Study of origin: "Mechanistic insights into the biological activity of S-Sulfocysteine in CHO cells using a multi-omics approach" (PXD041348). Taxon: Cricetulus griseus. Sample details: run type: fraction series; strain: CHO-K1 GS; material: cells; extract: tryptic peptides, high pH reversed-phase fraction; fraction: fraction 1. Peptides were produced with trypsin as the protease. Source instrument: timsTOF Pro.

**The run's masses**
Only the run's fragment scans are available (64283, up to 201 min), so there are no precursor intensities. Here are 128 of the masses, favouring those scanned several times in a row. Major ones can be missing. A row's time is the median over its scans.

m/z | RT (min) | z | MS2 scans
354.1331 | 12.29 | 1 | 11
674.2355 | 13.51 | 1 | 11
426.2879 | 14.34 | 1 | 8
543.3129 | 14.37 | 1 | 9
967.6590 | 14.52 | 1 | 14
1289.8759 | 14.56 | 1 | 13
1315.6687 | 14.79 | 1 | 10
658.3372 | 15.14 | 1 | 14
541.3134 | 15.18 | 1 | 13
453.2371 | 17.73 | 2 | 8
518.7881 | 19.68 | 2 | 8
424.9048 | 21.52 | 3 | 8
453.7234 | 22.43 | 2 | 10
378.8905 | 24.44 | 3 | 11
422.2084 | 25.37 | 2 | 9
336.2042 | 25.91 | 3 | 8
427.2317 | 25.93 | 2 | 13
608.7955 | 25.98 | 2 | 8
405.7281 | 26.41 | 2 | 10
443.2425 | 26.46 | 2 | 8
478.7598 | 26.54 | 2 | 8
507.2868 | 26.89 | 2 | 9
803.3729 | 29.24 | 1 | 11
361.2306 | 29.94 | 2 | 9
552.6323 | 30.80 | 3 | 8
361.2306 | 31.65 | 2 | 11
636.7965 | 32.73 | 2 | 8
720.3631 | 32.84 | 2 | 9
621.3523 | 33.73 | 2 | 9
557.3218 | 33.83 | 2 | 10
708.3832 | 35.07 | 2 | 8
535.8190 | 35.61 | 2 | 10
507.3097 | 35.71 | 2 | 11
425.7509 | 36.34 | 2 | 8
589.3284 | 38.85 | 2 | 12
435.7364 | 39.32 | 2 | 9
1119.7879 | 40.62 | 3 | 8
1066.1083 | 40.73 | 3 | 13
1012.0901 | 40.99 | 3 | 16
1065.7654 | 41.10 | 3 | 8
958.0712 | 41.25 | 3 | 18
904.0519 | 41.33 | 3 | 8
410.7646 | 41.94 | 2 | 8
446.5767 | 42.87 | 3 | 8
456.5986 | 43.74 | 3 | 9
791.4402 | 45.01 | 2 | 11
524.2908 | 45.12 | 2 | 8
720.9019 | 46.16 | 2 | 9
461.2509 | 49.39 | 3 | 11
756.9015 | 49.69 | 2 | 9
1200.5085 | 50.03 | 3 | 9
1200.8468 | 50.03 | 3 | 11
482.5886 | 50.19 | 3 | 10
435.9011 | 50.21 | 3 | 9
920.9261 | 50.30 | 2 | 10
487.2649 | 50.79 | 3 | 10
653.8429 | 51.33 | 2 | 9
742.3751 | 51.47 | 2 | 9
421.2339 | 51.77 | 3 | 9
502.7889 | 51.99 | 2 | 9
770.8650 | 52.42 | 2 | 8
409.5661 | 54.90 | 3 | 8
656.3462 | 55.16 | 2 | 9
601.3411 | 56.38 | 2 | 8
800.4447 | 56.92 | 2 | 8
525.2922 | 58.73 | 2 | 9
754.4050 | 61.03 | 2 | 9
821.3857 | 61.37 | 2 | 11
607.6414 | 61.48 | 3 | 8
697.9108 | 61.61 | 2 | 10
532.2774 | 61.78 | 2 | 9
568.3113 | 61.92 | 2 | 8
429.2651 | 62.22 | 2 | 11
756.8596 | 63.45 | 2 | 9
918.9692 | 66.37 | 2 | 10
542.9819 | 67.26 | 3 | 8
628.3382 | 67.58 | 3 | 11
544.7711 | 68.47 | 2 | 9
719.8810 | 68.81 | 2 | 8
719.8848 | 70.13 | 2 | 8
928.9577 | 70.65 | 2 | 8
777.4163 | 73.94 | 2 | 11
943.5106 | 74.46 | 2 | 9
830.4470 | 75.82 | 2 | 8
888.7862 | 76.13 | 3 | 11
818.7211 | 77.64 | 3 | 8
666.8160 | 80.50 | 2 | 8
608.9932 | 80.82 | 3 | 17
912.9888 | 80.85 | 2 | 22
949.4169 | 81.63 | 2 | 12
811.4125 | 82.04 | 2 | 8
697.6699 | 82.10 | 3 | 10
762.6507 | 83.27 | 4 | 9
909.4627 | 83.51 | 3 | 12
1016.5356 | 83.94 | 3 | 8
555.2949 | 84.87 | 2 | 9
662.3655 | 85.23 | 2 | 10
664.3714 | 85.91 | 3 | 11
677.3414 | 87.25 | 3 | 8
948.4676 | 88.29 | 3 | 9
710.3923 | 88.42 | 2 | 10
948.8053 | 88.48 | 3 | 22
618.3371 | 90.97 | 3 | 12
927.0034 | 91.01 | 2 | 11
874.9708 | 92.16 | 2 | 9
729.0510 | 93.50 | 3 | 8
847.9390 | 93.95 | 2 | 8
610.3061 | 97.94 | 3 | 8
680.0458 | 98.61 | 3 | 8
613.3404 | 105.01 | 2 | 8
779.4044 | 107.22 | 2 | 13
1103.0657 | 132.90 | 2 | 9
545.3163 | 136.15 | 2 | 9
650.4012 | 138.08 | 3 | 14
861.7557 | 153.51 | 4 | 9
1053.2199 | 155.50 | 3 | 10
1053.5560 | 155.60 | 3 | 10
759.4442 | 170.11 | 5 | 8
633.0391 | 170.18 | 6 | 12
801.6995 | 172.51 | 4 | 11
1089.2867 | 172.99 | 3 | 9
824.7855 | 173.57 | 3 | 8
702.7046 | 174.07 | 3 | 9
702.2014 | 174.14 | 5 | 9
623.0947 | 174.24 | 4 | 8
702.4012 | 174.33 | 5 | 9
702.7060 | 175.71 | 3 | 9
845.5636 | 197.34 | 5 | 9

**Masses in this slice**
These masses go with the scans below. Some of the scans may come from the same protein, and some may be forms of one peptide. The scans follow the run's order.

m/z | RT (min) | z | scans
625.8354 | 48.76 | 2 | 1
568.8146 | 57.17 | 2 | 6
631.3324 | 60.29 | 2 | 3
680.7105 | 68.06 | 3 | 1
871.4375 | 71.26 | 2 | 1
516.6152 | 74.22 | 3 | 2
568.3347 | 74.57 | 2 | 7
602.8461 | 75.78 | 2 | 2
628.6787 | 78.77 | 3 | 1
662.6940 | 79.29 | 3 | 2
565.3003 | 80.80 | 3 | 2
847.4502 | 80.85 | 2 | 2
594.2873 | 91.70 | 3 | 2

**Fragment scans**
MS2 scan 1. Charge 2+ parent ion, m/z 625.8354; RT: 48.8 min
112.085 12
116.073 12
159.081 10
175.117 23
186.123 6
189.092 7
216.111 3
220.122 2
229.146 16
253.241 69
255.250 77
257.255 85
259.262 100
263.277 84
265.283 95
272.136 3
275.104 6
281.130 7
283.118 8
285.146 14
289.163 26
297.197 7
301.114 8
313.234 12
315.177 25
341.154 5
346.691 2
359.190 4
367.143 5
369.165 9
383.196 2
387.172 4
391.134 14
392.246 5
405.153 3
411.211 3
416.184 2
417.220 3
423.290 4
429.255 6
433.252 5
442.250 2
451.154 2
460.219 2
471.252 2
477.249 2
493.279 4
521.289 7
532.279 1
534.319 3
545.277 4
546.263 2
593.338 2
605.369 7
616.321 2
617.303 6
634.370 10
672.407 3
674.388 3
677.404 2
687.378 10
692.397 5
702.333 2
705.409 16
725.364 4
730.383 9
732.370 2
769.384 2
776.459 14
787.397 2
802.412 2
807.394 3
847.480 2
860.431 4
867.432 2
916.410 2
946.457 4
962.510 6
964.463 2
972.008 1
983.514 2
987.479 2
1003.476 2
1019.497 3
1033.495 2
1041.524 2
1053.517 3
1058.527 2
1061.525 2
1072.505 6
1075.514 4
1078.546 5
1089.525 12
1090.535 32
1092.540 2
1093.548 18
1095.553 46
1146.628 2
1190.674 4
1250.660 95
ID: [TMTpro]-SELAAADNR (90%)
Marked peaks:
ion	m/z
parent	1250.660
y2	289.163
y1	175.117
b4	705.409
b5	776.459
b3	634.370
y7	730.383
b2	521.289
b7	962.510
y6	617.303
b1	392.246
y2-NH3	272.136
b8-H2O	1058.527
y5	546.263
b6	847.480

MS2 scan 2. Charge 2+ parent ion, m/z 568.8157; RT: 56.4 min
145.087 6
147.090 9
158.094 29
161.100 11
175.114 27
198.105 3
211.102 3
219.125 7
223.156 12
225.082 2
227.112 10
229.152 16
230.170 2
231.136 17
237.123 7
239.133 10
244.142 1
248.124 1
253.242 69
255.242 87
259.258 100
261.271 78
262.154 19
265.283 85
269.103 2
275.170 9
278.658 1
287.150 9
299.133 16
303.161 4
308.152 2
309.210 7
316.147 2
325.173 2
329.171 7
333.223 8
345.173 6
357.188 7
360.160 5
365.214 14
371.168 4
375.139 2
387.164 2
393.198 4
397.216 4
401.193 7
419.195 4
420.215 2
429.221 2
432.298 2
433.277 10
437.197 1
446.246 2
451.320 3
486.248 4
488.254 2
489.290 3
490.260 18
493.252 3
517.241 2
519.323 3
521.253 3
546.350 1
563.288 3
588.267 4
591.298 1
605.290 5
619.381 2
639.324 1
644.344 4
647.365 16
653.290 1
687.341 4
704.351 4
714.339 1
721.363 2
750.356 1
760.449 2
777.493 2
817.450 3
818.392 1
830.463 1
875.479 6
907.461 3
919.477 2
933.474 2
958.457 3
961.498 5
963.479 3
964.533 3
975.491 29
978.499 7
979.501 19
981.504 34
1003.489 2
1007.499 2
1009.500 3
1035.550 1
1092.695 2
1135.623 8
ID: [TMTpro]-QVDLDSR (90%)
Marked peaks:
ion	m/z
y1-NH3	158.094
y2	262.154
y4	490.260
b3	647.365
b1	433.277
y4-NH3++	237.123
b5	875.479
y5	605.290
y6	704.351
y5-NH3	588.267
y6-NH3	687.341
a3	619.381
b4	760.449
y2-H2O	244.142

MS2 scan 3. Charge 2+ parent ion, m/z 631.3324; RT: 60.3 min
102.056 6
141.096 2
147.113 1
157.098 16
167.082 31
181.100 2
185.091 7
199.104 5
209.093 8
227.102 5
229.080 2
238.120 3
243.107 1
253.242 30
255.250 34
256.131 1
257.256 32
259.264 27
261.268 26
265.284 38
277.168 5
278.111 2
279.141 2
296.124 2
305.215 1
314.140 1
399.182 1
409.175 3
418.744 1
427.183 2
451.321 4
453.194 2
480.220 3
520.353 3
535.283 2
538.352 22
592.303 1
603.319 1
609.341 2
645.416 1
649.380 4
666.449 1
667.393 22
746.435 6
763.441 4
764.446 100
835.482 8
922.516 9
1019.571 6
ID: [Acetyl]-AEPSAPESK[TMTpro] (99%)
Marked peaks:
ion	m/z
y4	764.446
y2	538.352
y3	667.393
y6	922.516
y5	835.482
imm. E	102.056
y7	1019.571
y4-H2O	746.435
y1	451.321
y3-H2O	649.380
internal-PSA-H2O	238.120
b4-H2O	409.175
b4	427.183
tag ion	305.215
internal-PSA	256.131

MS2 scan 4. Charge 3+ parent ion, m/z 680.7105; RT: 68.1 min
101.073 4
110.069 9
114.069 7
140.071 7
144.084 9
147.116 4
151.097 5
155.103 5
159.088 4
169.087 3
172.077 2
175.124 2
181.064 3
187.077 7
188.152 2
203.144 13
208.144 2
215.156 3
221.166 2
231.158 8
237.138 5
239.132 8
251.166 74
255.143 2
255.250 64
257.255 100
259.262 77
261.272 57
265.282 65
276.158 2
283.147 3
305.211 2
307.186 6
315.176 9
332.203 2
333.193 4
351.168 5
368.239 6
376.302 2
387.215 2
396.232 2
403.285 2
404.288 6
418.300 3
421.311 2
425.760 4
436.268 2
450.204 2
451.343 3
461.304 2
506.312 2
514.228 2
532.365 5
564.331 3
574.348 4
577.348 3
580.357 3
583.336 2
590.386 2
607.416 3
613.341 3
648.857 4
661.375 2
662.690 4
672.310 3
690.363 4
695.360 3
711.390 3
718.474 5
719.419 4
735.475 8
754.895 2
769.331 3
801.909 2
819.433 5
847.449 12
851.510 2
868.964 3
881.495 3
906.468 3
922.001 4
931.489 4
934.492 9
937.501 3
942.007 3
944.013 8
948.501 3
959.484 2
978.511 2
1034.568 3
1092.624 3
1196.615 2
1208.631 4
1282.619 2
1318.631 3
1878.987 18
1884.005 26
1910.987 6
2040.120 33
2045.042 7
ID: [TMTpro]-VQEGETIEDGAK[TMTpro]R (90%)
Marked peaks:
ion	m/z
parent	2040.120
b5	847.449
y4	735.475
b1	404.288
y4++	368.239
y10++	690.363
y5++	425.760
y2	607.416
b6	948.501
y7	1092.624
b3	661.375
y2-NH3	590.386
y11++	754.895
tag ion	305.211

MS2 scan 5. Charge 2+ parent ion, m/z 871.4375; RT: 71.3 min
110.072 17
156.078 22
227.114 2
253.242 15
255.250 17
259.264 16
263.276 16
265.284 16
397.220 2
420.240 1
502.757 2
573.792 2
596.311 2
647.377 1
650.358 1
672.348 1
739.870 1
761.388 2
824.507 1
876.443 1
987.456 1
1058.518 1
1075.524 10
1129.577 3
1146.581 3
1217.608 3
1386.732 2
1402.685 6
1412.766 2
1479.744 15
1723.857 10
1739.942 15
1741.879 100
ID: [TMTpro]-DLNDNQAAAQGLAH (99%)
Marked peaks:
ion	m/z
parent	1741.879
y1	156.078
imm. H	110.072
b7	1075.524
b11	1402.685
b8	1146.581
b9	1217.608
y2	227.114
y4	397.220
y6	596.311
b5	876.443
b6-NH3	987.456
b3	647.377
b7-NH3	1058.518
b1	420.240

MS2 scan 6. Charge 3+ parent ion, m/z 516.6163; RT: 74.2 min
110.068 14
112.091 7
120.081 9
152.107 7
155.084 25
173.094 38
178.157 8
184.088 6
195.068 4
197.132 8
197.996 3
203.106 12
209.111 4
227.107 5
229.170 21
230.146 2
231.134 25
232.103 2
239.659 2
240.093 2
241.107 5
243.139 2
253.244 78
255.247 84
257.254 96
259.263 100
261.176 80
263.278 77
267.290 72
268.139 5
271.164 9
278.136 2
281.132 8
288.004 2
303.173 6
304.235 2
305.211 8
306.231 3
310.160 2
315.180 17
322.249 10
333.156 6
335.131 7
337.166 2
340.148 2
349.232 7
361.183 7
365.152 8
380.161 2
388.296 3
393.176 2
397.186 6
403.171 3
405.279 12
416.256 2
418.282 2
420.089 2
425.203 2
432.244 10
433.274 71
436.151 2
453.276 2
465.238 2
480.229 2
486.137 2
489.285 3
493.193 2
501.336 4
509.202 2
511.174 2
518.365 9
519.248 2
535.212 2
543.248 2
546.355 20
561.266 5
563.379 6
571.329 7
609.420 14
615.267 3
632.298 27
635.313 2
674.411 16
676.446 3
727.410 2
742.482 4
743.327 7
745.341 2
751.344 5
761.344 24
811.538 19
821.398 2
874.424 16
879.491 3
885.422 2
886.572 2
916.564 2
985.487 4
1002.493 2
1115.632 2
ID: [TMTpro]-QLQLEAEEQR (99%)
Marked peaks:
ion	m/z
b1	433.274
y5	632.298
y6	761.344
b2	546.355
y7	874.424
b3	674.411
a1	405.279
a2	518.365
tag ion	305.211
y4++	281.132
y6-H2O	743.327
y2	303.173
y4	561.266
y5-NH3	615.267
y8	1002.493
y4-H2O	543.248

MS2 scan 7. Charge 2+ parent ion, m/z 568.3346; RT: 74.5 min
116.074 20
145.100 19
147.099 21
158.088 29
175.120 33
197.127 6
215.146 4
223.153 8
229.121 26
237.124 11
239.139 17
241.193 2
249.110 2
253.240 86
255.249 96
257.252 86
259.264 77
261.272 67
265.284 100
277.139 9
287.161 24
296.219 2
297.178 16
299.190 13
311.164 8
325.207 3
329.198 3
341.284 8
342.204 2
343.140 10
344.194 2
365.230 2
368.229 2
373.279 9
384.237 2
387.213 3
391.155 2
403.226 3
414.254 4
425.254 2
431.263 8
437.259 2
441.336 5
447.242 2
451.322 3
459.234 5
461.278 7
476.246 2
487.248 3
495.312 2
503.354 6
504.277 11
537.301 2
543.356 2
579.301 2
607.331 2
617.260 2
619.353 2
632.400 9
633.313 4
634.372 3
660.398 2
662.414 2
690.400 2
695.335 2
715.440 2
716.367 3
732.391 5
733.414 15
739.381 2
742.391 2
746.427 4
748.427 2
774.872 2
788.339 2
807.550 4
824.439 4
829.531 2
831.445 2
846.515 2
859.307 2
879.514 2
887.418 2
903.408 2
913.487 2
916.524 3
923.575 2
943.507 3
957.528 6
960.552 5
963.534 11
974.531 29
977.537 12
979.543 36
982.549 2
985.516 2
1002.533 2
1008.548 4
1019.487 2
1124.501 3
ID: [TMTpro]-VVETLDR (90%)
Marked peaks:
ion	m/z
y1	175.120
y4	504.277
b3	632.400
b2	503.354
y6	732.391
y5	633.313
y3	403.226
y4-NH3	487.248
b4-H2O	715.440
b5	846.515

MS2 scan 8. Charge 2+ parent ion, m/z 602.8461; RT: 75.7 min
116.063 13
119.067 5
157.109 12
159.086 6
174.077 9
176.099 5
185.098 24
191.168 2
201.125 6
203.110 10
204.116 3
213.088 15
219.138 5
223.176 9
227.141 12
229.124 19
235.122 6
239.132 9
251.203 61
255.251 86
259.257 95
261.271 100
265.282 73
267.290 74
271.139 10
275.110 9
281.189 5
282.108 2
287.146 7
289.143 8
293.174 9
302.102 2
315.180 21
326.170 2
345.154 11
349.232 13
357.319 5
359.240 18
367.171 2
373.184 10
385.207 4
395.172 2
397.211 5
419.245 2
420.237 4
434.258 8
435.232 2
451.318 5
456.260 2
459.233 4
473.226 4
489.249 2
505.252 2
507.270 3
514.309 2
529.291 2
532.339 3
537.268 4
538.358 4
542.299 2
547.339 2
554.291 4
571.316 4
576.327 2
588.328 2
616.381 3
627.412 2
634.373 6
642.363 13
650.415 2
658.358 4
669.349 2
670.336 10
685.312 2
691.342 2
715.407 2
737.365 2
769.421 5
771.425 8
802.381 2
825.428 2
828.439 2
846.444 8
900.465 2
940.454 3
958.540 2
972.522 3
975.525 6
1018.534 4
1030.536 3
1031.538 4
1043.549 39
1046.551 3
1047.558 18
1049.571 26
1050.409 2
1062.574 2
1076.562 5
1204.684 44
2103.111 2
ID: [TMTpro]-ELSPDIAR (90%)
Marked peaks:
ion	m/z
parent	1204.684
y4-NH3++	229.124
y3	359.240
y1-H2O	157.109
b1	434.258
y7	771.425
b5	846.444
b3	634.373
y5	571.316
y6	658.358
y5-NH3	554.291
b2	547.339
y4-H2O	456.260
b5-H2O	828.439

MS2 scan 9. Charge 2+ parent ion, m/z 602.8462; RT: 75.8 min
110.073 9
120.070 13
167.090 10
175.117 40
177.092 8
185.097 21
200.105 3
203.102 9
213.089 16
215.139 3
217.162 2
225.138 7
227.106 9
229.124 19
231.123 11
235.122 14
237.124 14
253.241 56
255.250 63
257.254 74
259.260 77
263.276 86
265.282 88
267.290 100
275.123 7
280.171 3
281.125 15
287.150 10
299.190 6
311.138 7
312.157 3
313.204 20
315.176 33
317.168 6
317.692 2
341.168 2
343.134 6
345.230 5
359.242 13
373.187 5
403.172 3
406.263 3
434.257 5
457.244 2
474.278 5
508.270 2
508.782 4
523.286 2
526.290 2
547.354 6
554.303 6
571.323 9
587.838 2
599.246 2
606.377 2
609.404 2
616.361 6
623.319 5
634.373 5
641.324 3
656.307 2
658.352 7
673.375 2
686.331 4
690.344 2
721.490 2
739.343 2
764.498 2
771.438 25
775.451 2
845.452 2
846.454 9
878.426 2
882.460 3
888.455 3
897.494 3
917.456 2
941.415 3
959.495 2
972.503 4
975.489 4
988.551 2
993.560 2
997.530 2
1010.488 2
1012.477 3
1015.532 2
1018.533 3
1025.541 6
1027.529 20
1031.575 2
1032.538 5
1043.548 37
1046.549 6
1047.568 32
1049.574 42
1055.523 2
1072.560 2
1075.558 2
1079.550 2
Same precursor as scan 8 and at about the same time. Shared peaks include that scan's b1, b3, b5, y3, y5, y6 and y7.
ID: [TMTpro]-ELSPDIAR (90%)
Marked peaks:
ion	m/z
y1	175.117
y7	771.438
y4-NH3++	229.124
y3	359.242
b5	846.454
y5	571.323
y6	658.352
b3-H2O	616.361
b1	434.257
b3	634.373
y6-NH3	641.324
a1	406.263
y4-NH3	457.244
a3	606.377

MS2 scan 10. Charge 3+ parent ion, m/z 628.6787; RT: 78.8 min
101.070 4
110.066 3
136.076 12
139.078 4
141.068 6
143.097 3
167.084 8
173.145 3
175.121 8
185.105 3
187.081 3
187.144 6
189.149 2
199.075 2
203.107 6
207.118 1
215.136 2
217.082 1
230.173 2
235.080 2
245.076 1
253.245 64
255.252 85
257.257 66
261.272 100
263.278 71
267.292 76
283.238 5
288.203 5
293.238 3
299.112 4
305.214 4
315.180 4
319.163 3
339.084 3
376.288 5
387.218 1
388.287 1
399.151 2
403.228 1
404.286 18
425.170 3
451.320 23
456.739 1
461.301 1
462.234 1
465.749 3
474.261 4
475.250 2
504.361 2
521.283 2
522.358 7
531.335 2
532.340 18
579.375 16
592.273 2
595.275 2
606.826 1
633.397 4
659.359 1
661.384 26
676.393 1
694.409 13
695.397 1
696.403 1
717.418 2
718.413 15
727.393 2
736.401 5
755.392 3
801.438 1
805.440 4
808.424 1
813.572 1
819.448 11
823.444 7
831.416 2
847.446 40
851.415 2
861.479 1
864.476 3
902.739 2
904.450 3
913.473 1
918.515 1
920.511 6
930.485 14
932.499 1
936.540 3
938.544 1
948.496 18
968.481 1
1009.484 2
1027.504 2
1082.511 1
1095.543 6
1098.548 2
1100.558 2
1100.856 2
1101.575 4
Relative to scan 4, this peptide measures about 156.10 Da lighter. Recurring here: scan 4's b1, b3, b5 and b6. Shifted by that mass: that scan's y2 to 451.320 (y1 here), y4 to 579.375 (y3 here), y7 to 936.540 (y6 here).
ID: [TMTpro]-VQEGETIEDGAK[TMTpro] (99%)
Marked peaks:
ion	m/z
b5	847.446
b3	661.384
y1	451.320
b1	404.286
b2	532.340
b6	948.496
y3	579.375
b4	718.413
b6-H2O	930.485
y4	694.409
a5	819.448
y2	522.358
y5	823.444
a1	376.288
a3	633.397
imm. Q	101.070
y5-H2O	805.440
tag ion	305.214
y6	936.540
y6-H2O	918.515
y4-H2O	676.393
y5-H2O++	403.228

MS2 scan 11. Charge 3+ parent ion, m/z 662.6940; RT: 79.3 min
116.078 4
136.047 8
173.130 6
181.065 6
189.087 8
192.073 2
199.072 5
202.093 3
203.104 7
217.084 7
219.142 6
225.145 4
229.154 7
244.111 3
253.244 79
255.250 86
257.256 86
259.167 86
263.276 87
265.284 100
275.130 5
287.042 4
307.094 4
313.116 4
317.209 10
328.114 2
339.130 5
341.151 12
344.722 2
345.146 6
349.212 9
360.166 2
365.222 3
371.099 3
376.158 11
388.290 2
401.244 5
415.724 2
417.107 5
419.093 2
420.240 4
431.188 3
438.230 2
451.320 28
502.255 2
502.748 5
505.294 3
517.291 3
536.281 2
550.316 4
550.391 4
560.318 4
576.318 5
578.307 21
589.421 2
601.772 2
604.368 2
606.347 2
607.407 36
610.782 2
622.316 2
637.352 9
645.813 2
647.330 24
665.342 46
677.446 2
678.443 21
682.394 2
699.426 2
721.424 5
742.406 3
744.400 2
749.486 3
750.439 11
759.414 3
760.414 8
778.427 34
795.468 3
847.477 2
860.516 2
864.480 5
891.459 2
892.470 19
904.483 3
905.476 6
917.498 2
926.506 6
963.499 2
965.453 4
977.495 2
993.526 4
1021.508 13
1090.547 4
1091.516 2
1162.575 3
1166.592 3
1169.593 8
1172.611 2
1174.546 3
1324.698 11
ID: [TMTpro]-DGTSLNESEAAGVK[TMTpro] (99%)
Marked peaks:
ion	m/z
b4	665.342
y3	607.407
b5	778.427
y1	451.320
b4-H2O	647.330
y4	678.443
b3	578.307
b6	892.470
b7	1021.508
b5-H2O	760.414
a6	864.480
y2	550.391
b8-H2O	1090.547
b1	420.240
a3	550.316
y5	749.486
b8-NH3	1091.516
y6-H2O	860.516

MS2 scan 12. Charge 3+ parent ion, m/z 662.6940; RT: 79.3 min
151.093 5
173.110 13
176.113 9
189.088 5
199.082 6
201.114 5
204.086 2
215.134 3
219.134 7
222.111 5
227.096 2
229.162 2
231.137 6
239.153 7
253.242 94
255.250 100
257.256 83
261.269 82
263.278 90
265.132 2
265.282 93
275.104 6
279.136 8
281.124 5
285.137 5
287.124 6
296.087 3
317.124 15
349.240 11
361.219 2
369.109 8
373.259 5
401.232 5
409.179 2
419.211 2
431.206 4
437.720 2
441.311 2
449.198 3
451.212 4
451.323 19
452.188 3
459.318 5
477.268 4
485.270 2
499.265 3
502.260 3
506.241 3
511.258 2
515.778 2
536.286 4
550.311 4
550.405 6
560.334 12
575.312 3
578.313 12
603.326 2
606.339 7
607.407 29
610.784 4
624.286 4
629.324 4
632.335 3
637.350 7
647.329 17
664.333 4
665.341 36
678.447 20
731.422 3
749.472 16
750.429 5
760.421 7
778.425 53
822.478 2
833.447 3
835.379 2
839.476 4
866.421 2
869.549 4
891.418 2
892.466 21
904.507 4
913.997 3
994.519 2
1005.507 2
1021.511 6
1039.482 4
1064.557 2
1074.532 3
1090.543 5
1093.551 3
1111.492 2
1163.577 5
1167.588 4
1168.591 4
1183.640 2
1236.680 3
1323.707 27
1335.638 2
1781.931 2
Same precursor as scan 11 and at about the same time. Shared peaks include that scan's b4, b5, b6, b7, y1, y3, y4 and y5.
ID: [TMTpro]-DGTSLNESEAAGVK[TMTpro] (99%)
Marked peaks:
ion	m/z
b5	778.425
b4	665.341
y3	607.407
b6	892.466
y4	678.447
y1	451.323
b4-H2O	647.329
y5	749.472
b3	578.313
b5-H2O	760.421
a4	637.350
b7	1021.511
a5	750.429
b8-H2O	1090.543
b2	477.268
a3	550.311

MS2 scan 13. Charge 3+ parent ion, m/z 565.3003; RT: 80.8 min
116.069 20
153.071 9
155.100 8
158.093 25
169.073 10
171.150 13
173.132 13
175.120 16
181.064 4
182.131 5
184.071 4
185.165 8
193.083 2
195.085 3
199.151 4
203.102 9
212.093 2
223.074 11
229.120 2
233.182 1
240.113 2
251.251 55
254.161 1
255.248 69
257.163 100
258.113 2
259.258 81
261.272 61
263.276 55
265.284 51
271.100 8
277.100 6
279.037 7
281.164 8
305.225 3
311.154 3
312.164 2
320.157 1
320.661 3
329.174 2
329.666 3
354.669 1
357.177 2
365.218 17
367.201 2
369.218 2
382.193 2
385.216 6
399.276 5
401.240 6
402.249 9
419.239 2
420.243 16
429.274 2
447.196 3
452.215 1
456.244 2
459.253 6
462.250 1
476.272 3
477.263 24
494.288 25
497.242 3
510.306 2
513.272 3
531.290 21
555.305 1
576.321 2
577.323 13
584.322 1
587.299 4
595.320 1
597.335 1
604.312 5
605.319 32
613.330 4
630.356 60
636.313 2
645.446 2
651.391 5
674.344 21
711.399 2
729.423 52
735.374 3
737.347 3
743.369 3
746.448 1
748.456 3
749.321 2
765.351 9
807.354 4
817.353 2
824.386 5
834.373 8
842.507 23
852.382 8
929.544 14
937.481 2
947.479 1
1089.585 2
ID: [TMTpro]-DGQC[Carbamidomethyl]SLVVEQVR (99%)
Marked peaks:
ion	m/z
y2-NH3	257.163
y5	630.356
y6	729.423
b3	605.319
y1-NH3	158.093
b2	477.263
y7	842.507
y4	531.290
y6++	365.218
y1	175.120
b1	420.243
y8	929.544
a3	577.323
y3	402.249
b4	765.351
b5	852.382
b5-H2O	834.373
y3-NH3	385.216
b2-H2O	459.253
a5	824.386
y5-NH3	613.330
y4-H2O	513.272
internal-VEQ	357.177
internal-VE	229.120
y9	1089.585
internal-VVEQ	456.244

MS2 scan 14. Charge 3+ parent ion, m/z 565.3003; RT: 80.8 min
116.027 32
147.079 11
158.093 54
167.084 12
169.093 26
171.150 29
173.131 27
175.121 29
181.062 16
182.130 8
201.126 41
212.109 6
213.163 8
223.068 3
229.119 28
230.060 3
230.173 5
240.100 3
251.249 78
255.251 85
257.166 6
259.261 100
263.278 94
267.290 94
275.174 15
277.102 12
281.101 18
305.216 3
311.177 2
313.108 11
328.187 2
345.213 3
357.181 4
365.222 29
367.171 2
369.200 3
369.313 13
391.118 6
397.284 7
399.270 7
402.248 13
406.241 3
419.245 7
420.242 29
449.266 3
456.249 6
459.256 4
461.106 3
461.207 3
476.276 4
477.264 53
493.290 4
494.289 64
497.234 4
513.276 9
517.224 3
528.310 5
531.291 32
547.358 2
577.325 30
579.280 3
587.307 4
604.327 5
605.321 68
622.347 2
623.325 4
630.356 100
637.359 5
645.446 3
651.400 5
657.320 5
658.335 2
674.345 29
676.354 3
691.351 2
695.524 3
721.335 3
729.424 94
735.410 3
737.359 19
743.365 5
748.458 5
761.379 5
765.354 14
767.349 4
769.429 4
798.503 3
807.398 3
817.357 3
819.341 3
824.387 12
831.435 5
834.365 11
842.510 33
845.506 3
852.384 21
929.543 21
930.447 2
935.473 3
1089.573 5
Same precursor as scan 13 and at about the same time. Shared peaks include that scan's y3, y4, y5, y6, y6++, y7, y8 and y9.
ID: [TMTpro]-DGQC[Carbamidomethyl]SLVVEQVR (99%)
Marked peaks:
ion	m/z
y5	630.356
y6	729.424
b3	605.321
y1-NH3	158.093
b2	477.264
y7	842.510
y4	531.291
a3	577.325
y6++	365.222
b1	420.242
y1	175.121
y8	929.543
b5	852.384
a4	737.359
b4	765.354
y3	402.248
a5	824.387
b5-H2O	834.365
y4-H2O	513.276
internal-VVEQ	456.249
y9	1089.573
b2-H2O	459.256
b3-H2O	587.307
a2	449.266
tag ion	305.216
internal-VVE	328.187

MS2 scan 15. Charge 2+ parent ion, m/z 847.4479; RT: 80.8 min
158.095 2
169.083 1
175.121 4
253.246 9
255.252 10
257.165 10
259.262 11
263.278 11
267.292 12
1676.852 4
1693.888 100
ID: [TMTpro]-DGQC[Carbamidomethyl]SLVVEQVR (60%); alternatively another sequence or form (40%)
Marked peaks:
ion	m/z
parent	1693.888
y2-NH3	257.165
y1	175.121
y1-NH3	158.095

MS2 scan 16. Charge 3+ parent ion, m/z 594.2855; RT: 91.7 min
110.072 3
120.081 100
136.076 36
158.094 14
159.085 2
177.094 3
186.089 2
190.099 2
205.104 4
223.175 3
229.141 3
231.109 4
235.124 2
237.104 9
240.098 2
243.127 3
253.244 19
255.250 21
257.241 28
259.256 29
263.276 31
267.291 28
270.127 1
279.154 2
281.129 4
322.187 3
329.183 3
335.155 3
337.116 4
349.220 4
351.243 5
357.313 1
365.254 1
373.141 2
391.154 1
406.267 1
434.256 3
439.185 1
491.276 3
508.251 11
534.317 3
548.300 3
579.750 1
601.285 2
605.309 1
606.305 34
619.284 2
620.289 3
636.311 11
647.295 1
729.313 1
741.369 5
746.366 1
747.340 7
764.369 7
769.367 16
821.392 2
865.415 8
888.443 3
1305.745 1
ID: [TMTpro]-EGDYFTQQGEFR (99%)
Marked peaks:
ion	m/z
imm. F	120.081
imm. Y	136.076
b3	606.305
b4	769.367
y1-NH3	158.094
y5	636.311
y4	508.251
y7	865.415
y6	764.369
y6-NH3	747.340
a4	741.369
b2	491.276
y2	322.187
b1	434.256
y5-NH3	619.284
internal-QG	186.089

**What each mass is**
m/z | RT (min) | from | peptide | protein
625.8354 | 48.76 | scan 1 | [TMTpro]-SELAAADNR | Leucine rich repeat containing 47 (A0A8C2M7L6)
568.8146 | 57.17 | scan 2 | [TMTpro]-QVDLDSR | Mycbp2
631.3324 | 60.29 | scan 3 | [Acetyl]-AEPSAPESK[TMTpro] | Dolichyl-diphosphooligosaccharide--protein glycosyltransferase subunit STT3B (A0A8C2QNK8)
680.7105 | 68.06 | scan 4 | [TMTpro]-VQEGETIEDGAK[TMTpro]R | Nudt1
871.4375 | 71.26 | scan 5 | [TMTpro]-DLNDNQAAAQGLAH | Stard13
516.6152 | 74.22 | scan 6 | [TMTpro]-QLQLEAEEQR | Leucine rich repeat containing 47 (A0A8C2M7L6)
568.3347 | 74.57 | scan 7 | [TMTpro]-VVETLDR | Stard13
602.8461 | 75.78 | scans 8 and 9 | [TMTpro]-ELSPDIAR | Leucine rich repeat containing 47 (A0A8C2M7L6)
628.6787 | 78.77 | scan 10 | [TMTpro]-VQEGETIEDGAK[TMTpro] | Nudt1
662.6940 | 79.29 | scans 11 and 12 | [TMTpro]-DGTSLNESEAAGVK[TMTpro] | Stard13
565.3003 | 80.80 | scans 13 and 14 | [TMTpro]-DGQC[Carbamidomethyl]SLVVEQVR | Leucine rich repeat containing 47 (A0A8C2M7L6)
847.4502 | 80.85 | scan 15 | [TMTpro]-DGQC[Carbamidomethyl]SLVVEQVR (uncertain) | Leucine rich repeat containing 47 (A0A8C2M7L6), if the peptide is right
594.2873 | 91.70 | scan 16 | [TMTpro]-EGDYFTQQGEFR | Dolichyl-diphosphooligosaccharide--protein glycosyltransferase subunit STT3B (A0A8C2QNK8)

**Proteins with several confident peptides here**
- Scans 1, 6, 8, 9, 13 and 14: 4 peptides of Leucine rich repeat containing 47 (A0A8C2M7L6). These scans cover residues 243-251, 254-261, 473-482 and 600-611 of its 640 residues. Scan 15 may belong here too.
- Scans 3 and 16: 2 peptides of Dolichyl-diphosphooligosaccharide--protein glycosyltransferase subunit STT3B (A0A8C2QNK8). These scans cover residues 2-10 and 690-701 of its 824 residues.
- Scans 4 and 10: 2 peptides of Oxidized purine nucleoside triphosphate hydrolase (Nudt1, A0A9J7FVR0). These scans cover residues 48-60 of its 165 residues.
- Scans 5, 7, 11 and 12: 3 peptides of StAR-related lipid transfer protein 13 (Stard13, A0A9J7JLP2). These scans cover residues 554-567, 865-878 and 1005-1011 of its 1132 residues.